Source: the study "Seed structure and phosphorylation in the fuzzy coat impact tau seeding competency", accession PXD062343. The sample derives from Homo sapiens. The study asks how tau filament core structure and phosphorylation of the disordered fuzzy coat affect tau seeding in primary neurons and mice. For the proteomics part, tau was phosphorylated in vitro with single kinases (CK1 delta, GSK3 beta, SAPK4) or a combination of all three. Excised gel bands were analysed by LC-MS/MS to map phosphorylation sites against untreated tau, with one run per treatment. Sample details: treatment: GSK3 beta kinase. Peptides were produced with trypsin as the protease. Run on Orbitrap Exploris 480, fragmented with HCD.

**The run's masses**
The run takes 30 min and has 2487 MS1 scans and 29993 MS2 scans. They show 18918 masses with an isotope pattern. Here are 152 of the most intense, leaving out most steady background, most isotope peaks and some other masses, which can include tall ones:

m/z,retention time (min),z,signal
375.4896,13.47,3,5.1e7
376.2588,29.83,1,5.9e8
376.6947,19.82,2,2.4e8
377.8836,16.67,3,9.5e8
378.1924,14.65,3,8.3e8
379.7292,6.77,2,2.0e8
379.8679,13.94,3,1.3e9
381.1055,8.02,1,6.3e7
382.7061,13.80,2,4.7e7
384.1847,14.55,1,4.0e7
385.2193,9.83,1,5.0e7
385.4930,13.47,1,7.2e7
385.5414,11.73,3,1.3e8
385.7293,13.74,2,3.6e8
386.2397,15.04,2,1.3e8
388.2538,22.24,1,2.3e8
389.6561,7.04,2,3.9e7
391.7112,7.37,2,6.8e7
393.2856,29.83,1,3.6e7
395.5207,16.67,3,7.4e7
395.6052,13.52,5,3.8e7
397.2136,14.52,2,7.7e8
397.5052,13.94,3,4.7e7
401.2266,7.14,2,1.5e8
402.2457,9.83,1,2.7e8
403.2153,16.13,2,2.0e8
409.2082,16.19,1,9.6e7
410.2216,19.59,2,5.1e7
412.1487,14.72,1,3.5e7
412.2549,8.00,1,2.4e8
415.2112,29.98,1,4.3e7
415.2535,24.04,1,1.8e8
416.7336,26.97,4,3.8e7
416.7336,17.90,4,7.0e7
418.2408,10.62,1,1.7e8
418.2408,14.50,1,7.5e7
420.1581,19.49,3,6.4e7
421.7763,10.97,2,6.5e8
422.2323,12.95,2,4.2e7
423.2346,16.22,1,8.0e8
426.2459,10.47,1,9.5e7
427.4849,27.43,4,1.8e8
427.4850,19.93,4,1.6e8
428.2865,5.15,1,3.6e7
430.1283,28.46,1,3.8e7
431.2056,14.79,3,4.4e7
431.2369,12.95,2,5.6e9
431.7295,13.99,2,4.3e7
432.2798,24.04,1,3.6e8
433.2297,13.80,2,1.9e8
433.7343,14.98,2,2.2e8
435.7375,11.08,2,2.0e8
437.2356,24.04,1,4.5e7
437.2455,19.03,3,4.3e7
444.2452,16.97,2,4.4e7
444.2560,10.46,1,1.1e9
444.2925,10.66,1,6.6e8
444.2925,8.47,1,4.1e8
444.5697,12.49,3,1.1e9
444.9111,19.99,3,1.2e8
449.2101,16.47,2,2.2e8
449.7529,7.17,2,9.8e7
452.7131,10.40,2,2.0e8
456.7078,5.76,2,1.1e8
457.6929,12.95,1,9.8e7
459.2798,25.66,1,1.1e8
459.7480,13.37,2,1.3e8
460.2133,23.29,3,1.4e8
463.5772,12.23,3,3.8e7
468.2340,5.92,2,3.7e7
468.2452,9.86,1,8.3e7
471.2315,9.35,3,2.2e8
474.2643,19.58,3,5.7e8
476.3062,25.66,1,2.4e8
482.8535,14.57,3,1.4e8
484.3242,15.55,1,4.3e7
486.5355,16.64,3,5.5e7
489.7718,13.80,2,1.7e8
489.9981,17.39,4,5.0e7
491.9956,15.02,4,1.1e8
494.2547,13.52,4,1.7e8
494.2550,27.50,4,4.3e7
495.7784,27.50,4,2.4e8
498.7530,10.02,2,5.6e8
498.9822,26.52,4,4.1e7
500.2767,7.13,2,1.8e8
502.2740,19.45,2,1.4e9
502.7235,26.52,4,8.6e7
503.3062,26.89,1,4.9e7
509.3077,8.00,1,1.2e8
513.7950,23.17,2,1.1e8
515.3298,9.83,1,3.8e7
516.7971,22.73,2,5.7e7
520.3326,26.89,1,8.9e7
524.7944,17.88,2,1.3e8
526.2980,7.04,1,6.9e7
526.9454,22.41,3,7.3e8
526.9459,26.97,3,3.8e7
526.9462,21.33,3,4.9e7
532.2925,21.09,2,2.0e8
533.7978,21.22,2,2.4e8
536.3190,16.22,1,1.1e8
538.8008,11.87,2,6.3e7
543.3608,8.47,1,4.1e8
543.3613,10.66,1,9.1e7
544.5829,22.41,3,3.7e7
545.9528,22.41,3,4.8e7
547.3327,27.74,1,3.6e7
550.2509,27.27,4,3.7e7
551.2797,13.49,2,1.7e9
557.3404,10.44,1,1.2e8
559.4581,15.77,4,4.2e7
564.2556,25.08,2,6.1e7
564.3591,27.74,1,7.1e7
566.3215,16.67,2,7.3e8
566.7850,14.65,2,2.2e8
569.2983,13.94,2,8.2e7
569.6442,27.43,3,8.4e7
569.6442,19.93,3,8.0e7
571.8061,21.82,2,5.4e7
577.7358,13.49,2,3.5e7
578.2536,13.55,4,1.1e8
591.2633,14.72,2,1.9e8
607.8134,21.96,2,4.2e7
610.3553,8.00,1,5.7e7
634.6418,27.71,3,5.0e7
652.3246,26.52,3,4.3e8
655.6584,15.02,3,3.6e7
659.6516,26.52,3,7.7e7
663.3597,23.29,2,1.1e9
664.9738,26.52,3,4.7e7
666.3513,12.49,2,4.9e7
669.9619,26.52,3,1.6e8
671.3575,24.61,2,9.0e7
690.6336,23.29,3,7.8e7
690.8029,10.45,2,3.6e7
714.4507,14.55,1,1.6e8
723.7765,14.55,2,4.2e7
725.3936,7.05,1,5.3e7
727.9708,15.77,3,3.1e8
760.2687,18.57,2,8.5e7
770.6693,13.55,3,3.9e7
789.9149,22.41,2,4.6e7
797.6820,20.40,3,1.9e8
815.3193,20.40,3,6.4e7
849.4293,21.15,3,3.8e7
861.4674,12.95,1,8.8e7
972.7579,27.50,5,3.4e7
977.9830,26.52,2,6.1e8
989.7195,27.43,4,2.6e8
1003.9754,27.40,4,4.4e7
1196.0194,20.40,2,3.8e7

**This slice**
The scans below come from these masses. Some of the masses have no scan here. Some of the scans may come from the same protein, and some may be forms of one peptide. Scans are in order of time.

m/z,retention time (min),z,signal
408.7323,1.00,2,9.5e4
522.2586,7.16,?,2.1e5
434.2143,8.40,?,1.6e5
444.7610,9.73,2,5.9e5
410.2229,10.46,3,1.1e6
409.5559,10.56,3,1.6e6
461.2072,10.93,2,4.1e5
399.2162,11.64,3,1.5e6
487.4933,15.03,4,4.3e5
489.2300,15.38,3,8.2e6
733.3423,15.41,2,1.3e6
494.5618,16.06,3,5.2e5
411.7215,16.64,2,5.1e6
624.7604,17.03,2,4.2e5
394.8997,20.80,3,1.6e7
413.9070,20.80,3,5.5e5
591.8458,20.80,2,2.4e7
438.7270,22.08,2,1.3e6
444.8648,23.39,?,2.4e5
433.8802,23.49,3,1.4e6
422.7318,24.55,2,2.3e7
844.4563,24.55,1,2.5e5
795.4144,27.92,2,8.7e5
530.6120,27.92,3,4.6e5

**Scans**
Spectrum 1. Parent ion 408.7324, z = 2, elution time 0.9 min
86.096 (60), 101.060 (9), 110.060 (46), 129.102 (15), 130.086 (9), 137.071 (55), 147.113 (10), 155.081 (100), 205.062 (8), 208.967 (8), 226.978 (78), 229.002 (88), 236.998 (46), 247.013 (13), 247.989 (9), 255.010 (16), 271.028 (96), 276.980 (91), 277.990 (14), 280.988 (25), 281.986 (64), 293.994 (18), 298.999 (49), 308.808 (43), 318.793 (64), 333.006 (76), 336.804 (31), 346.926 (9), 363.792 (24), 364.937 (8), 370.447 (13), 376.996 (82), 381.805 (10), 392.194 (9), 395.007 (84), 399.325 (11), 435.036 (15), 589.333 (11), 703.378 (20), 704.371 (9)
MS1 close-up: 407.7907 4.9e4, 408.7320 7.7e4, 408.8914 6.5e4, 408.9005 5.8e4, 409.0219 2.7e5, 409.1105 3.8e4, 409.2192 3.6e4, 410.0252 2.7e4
Match: LND[+57.0215]KAAK
Probability correct: 0.25
Lower-ranked matches: LNDK[+57.0215]AAK 0.15
The site of the modification is ambiguous.
Source protein: Mitogen-activated protein kinase 13 (MAPK13, O15264), if the peptide is right
Fragment ions (first sequence): 147.113 y1; 589.333 y5; 703.378 y6; 129.102 y1-H2O; 130.086 y1-NH3; 86.096 imm L/I

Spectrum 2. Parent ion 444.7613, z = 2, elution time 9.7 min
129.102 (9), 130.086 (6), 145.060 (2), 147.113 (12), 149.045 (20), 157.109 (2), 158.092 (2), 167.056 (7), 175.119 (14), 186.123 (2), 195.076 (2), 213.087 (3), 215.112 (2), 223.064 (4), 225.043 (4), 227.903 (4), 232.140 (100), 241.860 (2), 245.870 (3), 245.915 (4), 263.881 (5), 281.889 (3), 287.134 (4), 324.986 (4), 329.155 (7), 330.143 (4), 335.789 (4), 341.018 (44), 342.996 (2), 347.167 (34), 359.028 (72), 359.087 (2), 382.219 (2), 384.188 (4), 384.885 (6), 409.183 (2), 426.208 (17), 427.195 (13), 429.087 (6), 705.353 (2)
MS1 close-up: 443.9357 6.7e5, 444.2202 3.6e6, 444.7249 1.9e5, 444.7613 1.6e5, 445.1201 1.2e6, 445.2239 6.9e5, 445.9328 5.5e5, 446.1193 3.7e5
Match: unknown

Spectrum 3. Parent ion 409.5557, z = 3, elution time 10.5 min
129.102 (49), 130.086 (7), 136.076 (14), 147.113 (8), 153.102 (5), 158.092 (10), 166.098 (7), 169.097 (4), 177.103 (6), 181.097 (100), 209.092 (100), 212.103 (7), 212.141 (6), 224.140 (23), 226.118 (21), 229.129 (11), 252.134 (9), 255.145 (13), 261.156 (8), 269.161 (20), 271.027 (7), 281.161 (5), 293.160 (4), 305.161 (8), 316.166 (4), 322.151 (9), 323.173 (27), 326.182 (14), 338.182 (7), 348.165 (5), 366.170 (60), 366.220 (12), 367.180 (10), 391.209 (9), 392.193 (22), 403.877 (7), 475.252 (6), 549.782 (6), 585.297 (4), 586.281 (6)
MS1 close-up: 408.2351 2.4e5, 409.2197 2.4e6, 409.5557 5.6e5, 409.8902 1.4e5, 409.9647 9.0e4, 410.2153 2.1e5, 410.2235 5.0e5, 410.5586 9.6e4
Match: KGFYKQDVNK
Probability correct: 0.90
Source protein: Mitogen-activated protein kinase 13 (MAPK13, O15264)
Fragment ions: 147.113 y1; 261.156 y2; 475.252 y4; 549.782 y9 2+; 129.102 y1-H2O; 130.086 y1-NH3; 585.297 y5-H2O; 586.281 y5-NH3; 169.097 b2-NH3; 316.166 b3-NH3; 158.092 b3-H2O 2+; 403.877 p-NH3 3+; 136.076 imm Y

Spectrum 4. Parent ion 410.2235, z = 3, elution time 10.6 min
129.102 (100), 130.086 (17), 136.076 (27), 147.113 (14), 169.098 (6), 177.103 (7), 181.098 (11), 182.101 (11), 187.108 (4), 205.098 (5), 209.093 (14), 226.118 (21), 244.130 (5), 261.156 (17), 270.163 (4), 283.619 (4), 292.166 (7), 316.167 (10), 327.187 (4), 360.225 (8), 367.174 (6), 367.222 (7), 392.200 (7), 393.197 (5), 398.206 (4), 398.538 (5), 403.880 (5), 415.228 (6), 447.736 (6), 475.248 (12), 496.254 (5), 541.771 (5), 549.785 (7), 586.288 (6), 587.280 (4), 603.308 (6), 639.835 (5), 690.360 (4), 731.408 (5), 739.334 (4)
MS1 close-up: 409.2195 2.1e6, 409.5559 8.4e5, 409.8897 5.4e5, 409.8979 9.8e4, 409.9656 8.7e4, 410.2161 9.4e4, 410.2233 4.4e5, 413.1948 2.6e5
Match: KGFYKQDVNK isolated at M+2
Probability correct: 0.99
Source protein: Mitogen-activated protein kinase 13 (MAPK13, O15264)
Fragment ions: 147.113 y1; 261.156 y2; 360.225 y3; 475.248 y4; 603.308 y5; 731.408 y6; 447.736 y7 2+; 549.785 y9 2+; 496.254 b4; 129.102 y1-H2O; 130.086 y1-NH3; 244.130 y2-NH3; 586.288 y5-NH3; 169.098 b2-NH3; 316.167 b3-NH3; 403.880 p-NH3 3+; 136.076 imm Y

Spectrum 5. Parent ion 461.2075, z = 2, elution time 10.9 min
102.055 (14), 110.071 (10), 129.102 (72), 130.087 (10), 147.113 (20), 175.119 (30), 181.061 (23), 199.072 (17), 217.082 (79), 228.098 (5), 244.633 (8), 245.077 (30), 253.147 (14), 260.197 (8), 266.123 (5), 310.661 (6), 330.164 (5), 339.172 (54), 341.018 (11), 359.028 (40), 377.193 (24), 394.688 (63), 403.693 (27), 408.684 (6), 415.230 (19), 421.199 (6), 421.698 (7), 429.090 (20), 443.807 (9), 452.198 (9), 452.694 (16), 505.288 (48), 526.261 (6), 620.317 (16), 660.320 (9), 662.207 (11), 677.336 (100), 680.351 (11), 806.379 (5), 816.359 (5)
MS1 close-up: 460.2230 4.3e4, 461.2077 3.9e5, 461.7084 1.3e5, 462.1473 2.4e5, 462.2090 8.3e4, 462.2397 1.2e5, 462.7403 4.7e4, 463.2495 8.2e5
Match: DEGDKW[+15.9949]R
Probability correct: 0.90
Source protein: Glutathione S-transferase class-mu 26 kDa isozyme (P08515, Schistosoma japonicum)
Fragment ions: 175.119 y1; 377.193 y2; 505.288 y3; 620.317 y4; 310.661 y4 2+; 677.336 y5; 339.172 y5 2+; 806.379 y6; 403.693 y6 2+; 245.077 b2; 330.164 y5-H2O 2+; 394.688 y6-H2O 2+; 217.082 a2; 452.198 p-H2O 2+; 452.694 p-NH3 2+; 102.055 imm E

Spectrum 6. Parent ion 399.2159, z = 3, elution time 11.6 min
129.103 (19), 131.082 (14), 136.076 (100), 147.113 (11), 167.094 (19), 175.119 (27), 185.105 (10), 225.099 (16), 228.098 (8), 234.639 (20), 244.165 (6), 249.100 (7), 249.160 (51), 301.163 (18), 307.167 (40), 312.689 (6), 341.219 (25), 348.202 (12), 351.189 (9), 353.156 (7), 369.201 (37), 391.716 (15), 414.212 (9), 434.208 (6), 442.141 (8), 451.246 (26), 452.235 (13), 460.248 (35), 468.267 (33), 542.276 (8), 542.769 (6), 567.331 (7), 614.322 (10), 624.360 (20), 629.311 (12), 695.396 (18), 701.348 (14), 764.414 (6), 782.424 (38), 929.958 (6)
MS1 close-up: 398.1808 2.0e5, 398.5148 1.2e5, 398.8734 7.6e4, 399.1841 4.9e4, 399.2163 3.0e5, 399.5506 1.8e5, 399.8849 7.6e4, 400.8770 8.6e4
Match: YIHSAGVVH[+57.0215]R
Probability correct: 0.90
Source protein: Mitogen-activated protein kinase 13 (MAPK13, O15264)
Fragment ions: 175.119 y1; 369.201 y2; 185.105 y2 2+; 468.267 y3; 234.639 y3 2+; 567.331 y4; 624.360 y5; 695.396 y6; 348.202 y6 2+; 782.424 y7; 391.716 y7 2+; 460.248 y8 2+; 307.167 y8 3+; 414.212 b3; 629.311 b6; 351.189 y2-H2O; 451.246 y3-NH3; 764.414 y7-H2O; 249.160 a2; 225.099 int. HS; 353.156 int. HSAG; 136.076 imm Y

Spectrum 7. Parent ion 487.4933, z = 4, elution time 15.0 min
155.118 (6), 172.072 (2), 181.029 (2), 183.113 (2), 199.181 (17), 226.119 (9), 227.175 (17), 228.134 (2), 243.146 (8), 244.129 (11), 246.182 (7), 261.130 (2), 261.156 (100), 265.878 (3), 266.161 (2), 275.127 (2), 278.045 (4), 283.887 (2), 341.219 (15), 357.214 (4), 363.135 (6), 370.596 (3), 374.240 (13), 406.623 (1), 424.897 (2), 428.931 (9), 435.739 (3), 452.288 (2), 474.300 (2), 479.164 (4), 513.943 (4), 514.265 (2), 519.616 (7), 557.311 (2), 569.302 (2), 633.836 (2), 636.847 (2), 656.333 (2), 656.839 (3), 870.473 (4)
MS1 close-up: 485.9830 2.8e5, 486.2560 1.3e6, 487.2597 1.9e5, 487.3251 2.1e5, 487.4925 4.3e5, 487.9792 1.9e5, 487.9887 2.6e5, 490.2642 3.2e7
Match: IFITM[+15.9949]MSESVRMMLNK
Probability correct: 0.25
Lower-ranked matches: IFITMM[+15.9949]SESVRMMLNK 0.25
The site of the modification is ambiguous.
Source protein: Cytochrome P450 4Z1 (CYP4Z1, Q86W10), if the peptide is right
Fragment ions (first sequence): 261.156 b2; 374.240 b3; 656.333 b11 2+; 244.129 y2-NH3; 357.214 y3-NH3; 243.146 b2-H2O; 228.134 int. LN

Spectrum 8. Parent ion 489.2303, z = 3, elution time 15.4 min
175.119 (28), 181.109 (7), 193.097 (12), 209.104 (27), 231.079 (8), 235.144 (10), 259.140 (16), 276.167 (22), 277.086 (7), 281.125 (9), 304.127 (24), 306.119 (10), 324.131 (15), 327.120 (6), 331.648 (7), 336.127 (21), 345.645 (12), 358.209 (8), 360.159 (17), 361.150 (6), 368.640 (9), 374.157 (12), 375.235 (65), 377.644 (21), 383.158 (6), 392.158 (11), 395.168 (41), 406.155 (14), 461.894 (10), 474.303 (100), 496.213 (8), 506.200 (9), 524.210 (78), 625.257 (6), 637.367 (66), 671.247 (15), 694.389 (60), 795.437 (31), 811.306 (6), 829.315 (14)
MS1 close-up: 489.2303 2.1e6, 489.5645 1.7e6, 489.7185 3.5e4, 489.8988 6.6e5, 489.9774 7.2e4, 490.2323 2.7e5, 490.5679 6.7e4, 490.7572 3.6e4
Match: HADAEM[+15.9949]TGYVVTR
Probability correct: 0.99
Source protein: Mitogen-activated protein kinase 13 (MAPK13, O15264)
Fragment ions: 175.119 y1; 276.167 y2; 375.235 y3; 474.303 y4; 637.367 y5; 694.389 y6; 795.437 y7; 209.104 b2; 324.131 b3; 395.168 b4; 524.210 b5; 671.247 b6; 336.127 b6 2+; 829.315 b8; 259.140 y2-NH3; 358.209 y3-NH3; 306.119 b3-H2O; 506.200 b5-H2O; 327.120 b6-H2O 2+; 377.644 b7-H2O 2+; 811.306 b8-H2O; 406.155 b8-H2O 2+; 181.109 a2; 496.213 a5; 277.086 int. EM[+15.9949]

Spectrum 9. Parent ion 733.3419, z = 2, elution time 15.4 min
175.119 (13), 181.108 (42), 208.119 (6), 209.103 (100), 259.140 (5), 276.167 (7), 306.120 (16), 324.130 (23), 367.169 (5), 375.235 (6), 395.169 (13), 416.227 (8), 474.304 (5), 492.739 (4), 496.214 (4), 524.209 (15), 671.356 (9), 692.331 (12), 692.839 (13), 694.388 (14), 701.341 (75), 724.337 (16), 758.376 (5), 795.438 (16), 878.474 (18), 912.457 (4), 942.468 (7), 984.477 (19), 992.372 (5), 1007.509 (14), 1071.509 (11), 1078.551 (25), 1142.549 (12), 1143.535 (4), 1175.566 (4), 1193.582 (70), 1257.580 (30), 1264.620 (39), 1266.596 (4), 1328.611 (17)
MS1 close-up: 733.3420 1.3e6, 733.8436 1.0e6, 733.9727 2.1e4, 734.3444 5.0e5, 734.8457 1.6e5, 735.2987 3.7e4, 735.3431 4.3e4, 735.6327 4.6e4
Same neutral mass as scan 8, at another charge and at about the same time. The peaks in common include that scan's b4, b5, y1, y2, y3, y4, y6 and y7.
Match: HADAEM[+15.9949]TGYVVTR
Probability correct: 0.99
Source protein: Mitogen-activated protein kinase 13 (MAPK13, O15264)
Fragment ions: 175.119 y1; 276.167 y2; 375.235 y3; 474.304 y4; 694.388 y6; 795.438 y7; 942.468 y8; 1071.509 y9; 1142.549 y10; 1257.580 y11; 1328.611 y12; 209.103 b2; 324.130 b3; 395.169 b4; 524.209 b5; 992.372 b9; 259.140 y2-NH3; 878.474 y8-CH4SO; 1007.509 y9-CH4SO; 1078.551 y10-CH4SO; 1193.582 y11-CH4SO; 1264.620 y12-CH4SO; 306.120 b3-H2O; 181.108 a2; 496.214 a5; 701.341 p-CH4SO 2+; 724.337 p-H2O 2+

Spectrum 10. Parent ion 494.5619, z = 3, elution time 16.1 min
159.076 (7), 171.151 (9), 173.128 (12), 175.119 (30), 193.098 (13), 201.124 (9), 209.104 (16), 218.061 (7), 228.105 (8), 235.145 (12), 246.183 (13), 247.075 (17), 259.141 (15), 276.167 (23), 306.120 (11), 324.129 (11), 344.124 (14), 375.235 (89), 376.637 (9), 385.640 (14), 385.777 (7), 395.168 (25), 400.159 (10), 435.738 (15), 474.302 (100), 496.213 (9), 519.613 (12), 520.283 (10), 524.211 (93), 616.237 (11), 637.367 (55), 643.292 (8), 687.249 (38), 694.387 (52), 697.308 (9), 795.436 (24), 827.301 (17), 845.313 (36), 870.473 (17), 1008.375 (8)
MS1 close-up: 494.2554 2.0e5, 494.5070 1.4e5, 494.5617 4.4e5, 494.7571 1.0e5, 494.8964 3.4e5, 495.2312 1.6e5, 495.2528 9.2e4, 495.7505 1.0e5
Against scan 9, the neutral mass is about 15.99 Da heavier. The peaks in common include that scan's b4, b5, y1, y2, y3, y4, y6 and y7. Shifted by that mass: that scan's b9 to 1008.375.
Match: HADAEM[+31.9898]TGYVVTR
Probability correct: 0.90
Source protein: Mitogen-activated protein kinase 13 (MAPK13, O15264)
Fragment ions: 175.119 y1; 276.167 y2; 375.235 y3; 474.302 y4; 637.367 y5; 694.387 y6; 795.436 y7; 209.104 b2; 324.129 b3; 395.168 b4; 524.211 b5; 687.249 b6; 344.124 b6 2+; 845.313 b8; 1008.375 b9; 259.141 y2-NH3; 306.120 b3-H2O; 385.640 b7-H2O 2+; 827.301 b8-H2O; 496.213 a5; 159.076 int. TG; 173.128 int. VT-CO; 201.124 int. VT

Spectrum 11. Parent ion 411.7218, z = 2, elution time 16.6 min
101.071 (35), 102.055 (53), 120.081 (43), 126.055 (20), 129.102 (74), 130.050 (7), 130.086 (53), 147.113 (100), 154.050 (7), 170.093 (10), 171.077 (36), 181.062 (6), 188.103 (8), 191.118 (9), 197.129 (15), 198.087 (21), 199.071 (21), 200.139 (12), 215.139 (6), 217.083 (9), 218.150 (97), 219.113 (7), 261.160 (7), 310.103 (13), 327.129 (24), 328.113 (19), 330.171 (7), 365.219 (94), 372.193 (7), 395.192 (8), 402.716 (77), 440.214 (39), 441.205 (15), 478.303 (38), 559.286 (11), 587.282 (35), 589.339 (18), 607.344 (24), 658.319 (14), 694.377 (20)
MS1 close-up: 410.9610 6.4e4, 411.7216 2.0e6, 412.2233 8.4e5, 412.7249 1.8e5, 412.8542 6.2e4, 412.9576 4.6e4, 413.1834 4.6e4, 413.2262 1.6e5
Match: QSEIFAK
Probability correct: 0.50
Lower-ranked matches: QSELFAK 0.50
Mass alone cannot separate the I and L versions.
Source protein: Mitogen-activated protein kinase 13 (MAPK13, O15264) (or a close relative)
Fragment ions (first sequence): 147.113 y1; 218.150 y2; 365.219 y3; 478.303 y4; 607.344 y5; 694.377 y6; 129.102 y1-H2O; 130.086 y1-NH3; 200.139 y2-H2O; 589.339 y5-H2O; 198.087 b2-H2O; 199.071 b2-NH3; 327.129 b3-H2O; 328.113 b3-NH3; 440.214 b4-H2O; 587.282 b5-H2O; 658.319 b6-H2O; 101.071 a1; 188.103 a2; 402.716 p-H2O 2+; 191.118 int. FA-CO; 217.083 int. SE; 219.113 int. FA; 261.160 int. IF; 102.055 imm E; 120.081 imm F

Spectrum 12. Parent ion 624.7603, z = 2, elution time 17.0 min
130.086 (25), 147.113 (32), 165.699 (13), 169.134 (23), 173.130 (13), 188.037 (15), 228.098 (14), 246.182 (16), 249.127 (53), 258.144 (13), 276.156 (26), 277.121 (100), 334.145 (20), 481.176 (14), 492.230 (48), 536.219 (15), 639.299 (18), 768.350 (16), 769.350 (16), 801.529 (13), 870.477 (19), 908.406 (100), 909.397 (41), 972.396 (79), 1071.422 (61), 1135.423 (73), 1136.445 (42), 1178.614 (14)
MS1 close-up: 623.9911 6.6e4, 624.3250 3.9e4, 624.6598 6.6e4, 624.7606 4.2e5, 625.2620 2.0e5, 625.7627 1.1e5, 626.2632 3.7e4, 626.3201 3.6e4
Match: IM[+31.9898]GM[+15.9949]EFSEEK
Probability correct: 0.90
Source protein: Mitogen-activated protein kinase 13 (MAPK13, O15264)
Fragment ions: 147.113 y1; 276.156 y2; 492.230 y4; 639.299 y5; 768.350 y6; 972.396 y8; 1135.423 y9; 277.121 b2; 334.145 b3; 481.176 b4; 130.086 y1-NH3; 258.144 y2-H2O; 908.406 y8-CH4SO; 249.127 a2; 769.350 y6 13C

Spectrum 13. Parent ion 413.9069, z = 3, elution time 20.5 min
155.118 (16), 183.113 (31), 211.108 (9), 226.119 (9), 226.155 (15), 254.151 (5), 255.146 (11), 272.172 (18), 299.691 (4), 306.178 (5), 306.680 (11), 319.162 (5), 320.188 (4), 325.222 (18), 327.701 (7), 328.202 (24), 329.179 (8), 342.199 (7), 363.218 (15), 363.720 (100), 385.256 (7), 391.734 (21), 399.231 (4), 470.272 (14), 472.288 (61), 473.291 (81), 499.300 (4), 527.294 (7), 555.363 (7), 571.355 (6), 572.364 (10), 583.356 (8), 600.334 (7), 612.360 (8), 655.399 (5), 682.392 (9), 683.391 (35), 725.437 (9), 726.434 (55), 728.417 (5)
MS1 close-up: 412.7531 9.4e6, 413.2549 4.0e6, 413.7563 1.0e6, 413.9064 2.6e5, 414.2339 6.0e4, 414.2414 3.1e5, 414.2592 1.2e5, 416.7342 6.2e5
Match: RIEAIPQID[+57.0215]K
Probability correct: 0.35
Source protein: Glutathione S-transferase class-mu 26 kDa isozyme (P08515, Schistosoma japonicum), if the peptide is right
Fragment ions: 319.162 y2; 329.179 y5 2+; 399.231 b3; 470.272 b4; 583.356 b5; 555.363 a5

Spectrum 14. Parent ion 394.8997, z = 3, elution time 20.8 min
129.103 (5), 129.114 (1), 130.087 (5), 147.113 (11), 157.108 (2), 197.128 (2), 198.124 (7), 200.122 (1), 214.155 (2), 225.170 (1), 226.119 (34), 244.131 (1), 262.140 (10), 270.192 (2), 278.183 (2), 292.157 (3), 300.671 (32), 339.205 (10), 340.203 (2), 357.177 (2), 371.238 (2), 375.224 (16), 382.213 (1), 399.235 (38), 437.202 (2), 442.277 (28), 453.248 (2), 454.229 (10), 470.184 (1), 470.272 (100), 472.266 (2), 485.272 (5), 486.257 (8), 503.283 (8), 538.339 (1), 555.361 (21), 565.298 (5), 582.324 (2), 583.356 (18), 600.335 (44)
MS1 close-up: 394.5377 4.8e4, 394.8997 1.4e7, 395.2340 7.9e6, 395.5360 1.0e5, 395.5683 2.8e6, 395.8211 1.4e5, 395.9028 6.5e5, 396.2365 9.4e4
Match: RIEAIPQIDK
Probability correct: 0.99
Source protein: Glutathione S-transferase class-mu 26 kDa isozyme (P08515, Schistosoma japonicum)
Fragment ions: 147.113 y1; 262.140 y2; 375.224 y3; 503.283 y4; 600.335 y5; 300.671 y5 2+; 270.192 b2; 399.235 b3; 200.122 b3 2+; 470.272 b4; 583.356 b5; 129.103 y1-H2O; 130.087 y1-NH3; 244.131 y2-H2O; 485.272 y4-H2O; 486.257 y4-NH3; 582.324 y5-H2O; 292.157 y5-NH3 2+; 382.213 b3-NH3; 453.248 b4-NH3; 129.114 a1; 371.238 a3; 442.277 a4; 555.361 a5; 198.124 int. PQ-CO; 226.119 int. PQ; 339.205 int. IPQ; 357.177 int. QID; 454.229 int. PQID

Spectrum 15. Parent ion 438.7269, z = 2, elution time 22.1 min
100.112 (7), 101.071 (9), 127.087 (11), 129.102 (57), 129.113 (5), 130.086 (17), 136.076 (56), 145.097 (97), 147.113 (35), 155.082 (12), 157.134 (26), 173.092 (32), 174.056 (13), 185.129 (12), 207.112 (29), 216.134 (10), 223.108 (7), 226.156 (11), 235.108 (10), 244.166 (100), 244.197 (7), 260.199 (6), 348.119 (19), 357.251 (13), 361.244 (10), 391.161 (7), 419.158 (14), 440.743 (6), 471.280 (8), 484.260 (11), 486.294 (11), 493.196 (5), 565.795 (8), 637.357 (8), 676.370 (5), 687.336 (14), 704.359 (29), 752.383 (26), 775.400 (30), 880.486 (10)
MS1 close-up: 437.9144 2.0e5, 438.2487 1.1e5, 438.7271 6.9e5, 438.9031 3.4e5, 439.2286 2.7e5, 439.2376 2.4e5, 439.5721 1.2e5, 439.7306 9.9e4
Match: TAW[+31.9898]ELPK
Probability correct: 0.90
Source protein: Mitogen-activated protein kinase 13 (MAPK13, O15264)
Fragment ions: 147.113 y1; 244.166 y2; 357.251 y3; 486.294 y4; 704.359 y5; 775.400 y6; 173.092 b2; 391.161 b3; 129.102 y1-H2O; 130.086 y1-NH3; 226.156 y2-H2O; 687.336 y5-NH3; 155.082 b2-H2O; 145.097 a2; 348.119 int. W[+31.9898]E; 419.158 int. AW[+31.9898]E

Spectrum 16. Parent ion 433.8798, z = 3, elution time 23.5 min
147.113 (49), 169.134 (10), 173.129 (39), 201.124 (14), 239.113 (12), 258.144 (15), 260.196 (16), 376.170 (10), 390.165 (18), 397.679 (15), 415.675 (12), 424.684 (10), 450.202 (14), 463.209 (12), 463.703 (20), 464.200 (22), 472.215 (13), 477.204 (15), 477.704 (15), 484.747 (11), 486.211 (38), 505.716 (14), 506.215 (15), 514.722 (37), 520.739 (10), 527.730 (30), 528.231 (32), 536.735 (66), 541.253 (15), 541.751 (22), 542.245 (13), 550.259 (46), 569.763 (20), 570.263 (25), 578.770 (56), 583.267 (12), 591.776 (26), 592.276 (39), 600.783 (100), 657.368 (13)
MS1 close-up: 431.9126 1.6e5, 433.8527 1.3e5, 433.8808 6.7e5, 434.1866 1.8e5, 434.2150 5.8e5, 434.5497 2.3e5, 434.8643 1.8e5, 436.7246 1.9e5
Match: not identified

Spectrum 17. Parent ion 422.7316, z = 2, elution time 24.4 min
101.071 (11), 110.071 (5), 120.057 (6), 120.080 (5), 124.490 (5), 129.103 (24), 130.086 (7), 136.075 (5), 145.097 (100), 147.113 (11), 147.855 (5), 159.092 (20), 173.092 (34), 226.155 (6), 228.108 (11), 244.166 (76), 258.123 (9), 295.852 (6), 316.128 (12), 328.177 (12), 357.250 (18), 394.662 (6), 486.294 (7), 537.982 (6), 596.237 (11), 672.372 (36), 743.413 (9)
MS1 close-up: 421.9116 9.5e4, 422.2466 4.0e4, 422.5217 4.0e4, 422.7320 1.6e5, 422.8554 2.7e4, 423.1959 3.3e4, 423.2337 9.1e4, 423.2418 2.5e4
Relative to scan 15, the neutral mass is about 31.99 Da lighter. Recurring here: that scan's b2, y1, y2, y3 and y4. Shifted by that mass: that scan's y5 to 672.372, y6 to 743.413.
Match: TAWELPK
Probability correct: 0.99
Source protein: Mitogen-activated protein kinase 13 (MAPK13, O15264)
Fragment ions: 147.113 y1; 244.166 y2; 357.250 y3; 486.294 y4; 672.372 y5; 743.413 y6; 173.092 b2; 129.103 y1-H2O; 130.086 y1-NH3; 226.155 y2-H2O; 328.177 y5-NH3 2+; 145.097 a2; 258.123 int. AW; 316.128 int. WE; 159.092 imm W

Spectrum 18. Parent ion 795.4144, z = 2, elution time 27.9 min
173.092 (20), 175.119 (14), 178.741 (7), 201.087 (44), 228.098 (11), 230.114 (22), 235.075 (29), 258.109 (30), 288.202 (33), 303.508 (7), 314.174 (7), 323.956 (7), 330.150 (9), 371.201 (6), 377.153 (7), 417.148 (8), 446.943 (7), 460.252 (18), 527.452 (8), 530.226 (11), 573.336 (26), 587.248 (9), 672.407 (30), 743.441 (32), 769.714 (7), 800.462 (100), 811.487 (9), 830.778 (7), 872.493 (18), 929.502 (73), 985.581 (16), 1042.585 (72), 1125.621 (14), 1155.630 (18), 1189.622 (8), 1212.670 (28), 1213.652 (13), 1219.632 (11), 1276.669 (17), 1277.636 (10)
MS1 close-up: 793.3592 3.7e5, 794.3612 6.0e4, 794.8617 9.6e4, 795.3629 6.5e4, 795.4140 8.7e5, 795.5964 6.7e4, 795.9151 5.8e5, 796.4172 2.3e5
Match: AEISM[+15.9949]LEGAVLD[+57.0215]IR
Probability correct: 0.90
Source protein: Glutathione S-transferase class-mu 26 kDa isozyme (P08515, Schistosoma japonicum)
Fragment ions: 175.119 y1; 288.202 y2; 460.252 y3; 573.336 y4; 672.407 y5; 743.441 y6; 800.462 y7; 929.502 y8; 1042.585 y9; 1189.622 y10; 1276.669 y11; 201.087 b2; 314.174 b3; 1125.621 y10-CH4SO; 530.226 b5-H2O; 173.092 a2; 235.075 int. SM[+15.9949]; 258.109 int. EGA

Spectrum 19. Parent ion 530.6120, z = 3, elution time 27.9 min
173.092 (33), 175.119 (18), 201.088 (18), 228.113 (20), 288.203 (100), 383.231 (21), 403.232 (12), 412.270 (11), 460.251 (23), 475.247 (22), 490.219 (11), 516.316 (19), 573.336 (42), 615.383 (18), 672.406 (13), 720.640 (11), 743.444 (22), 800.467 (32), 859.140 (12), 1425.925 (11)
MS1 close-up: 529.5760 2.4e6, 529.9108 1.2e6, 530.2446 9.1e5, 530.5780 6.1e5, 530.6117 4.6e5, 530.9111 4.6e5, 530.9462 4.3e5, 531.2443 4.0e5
The same neutral mass as scan 18, at another charge and at about the same time. Shared peaks include scan 18's b2, y1, y2, y3, y4, y5, y6 and y7.
Match: AEISM[+15.9949]LEGAVLD[+57.0215]IR
Probability correct: 0.70
Source protein: Glutathione S-transferase class-mu 26 kDa isozyme (P08515, Schistosoma japonicum), if the peptide is right
Fragment ions: 175.119 y1; 288.203 y2; 460.251 y3; 573.336 y4; 672.406 y5; 743.444 y6; 800.467 y7; 201.088 b2; 173.092 a2

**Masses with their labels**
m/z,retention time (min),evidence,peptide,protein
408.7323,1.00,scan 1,LND[+57.0215]KAAK (only a guess),"MAPK13, if the peptide is right"
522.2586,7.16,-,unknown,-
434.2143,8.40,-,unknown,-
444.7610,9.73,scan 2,unknown,-
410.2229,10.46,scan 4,KGFYKQDVNK isolated at M+2,MAPK13
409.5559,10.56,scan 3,KGFYKQDVNK,MAPK13
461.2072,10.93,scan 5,DEGDKW[+15.9949]R,Glutathione S-transferase class-mu 26 kDa isozyme (P08515)
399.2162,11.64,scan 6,YIHSAGVVH[+57.0215]R,MAPK13
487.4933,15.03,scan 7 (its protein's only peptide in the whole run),IFITM[+15.9949]MSESVRMMLNK (only a guess),"CYP4Z1, if the peptide is right (rests on one peptide)"
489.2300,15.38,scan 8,HADAEM[+15.9949]TGYVVTR,MAPK13
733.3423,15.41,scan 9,HADAEM[+15.9949]TGYVVTR,MAPK13
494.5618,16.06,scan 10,HADAEM[+31.9898]TGYVVTR,MAPK13
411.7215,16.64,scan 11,QSEIFAK (I or L uncertain),MAPK13 (or a close relative)
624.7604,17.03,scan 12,IM[+31.9898]GM[+15.9949]EFSEEK,MAPK13
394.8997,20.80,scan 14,RIEAIPQIDK,Glutathione S-transferase class-mu 26 kDa isozyme (P08515)
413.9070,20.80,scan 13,RIEAIPQID[+57.0215]K (only a guess),"Glutathione S-transferase class-mu 26 kDa isozyme (P08515), if the peptide is right"
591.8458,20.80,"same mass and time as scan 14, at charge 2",RIEAIPQIDK,Glutathione S-transferase class-mu 26 kDa isozyme (P08515)
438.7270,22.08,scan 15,TAW[+31.9898]ELPK,MAPK13
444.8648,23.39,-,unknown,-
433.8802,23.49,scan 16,unknown,-
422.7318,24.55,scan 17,TAWELPK,MAPK13
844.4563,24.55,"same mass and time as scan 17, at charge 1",TAWELPK,MAPK13
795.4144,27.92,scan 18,AEISM[+15.9949]LEGAVLD[+57.0215]IR,Glutathione S-transferase class-mu 26 kDa isozyme (P08515)
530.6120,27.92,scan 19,AEISM[+15.9949]LEGAVLD[+57.0215]IR (uncertain),"Glutathione S-transferase class-mu 26 kDa isozyme (P08515), if the peptide is right"

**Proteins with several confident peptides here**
- Scans 3, 4, 6, 8, 9, 10, 11, 12, 15 and 17: 6 peptides of Mitogen-activated protein kinase 13 (MAPK13, O15264). These scans cover residues 7-23, 61-67, 117-126, 140-149 and 174-186 of its 365 residues. 1 of the peptides could also come from a close relative. Scan 1 may belong here too.
- Scans 5, 14 and 18: 3 peptides of Glutathione S-transferase class-mu 26 kDa isozyme (P08515, Schistosoma japonicum). These scans cover residues 36-42, 90-103 and 182-191 of its 218 residues. Scans 13 and 19 may belong here too.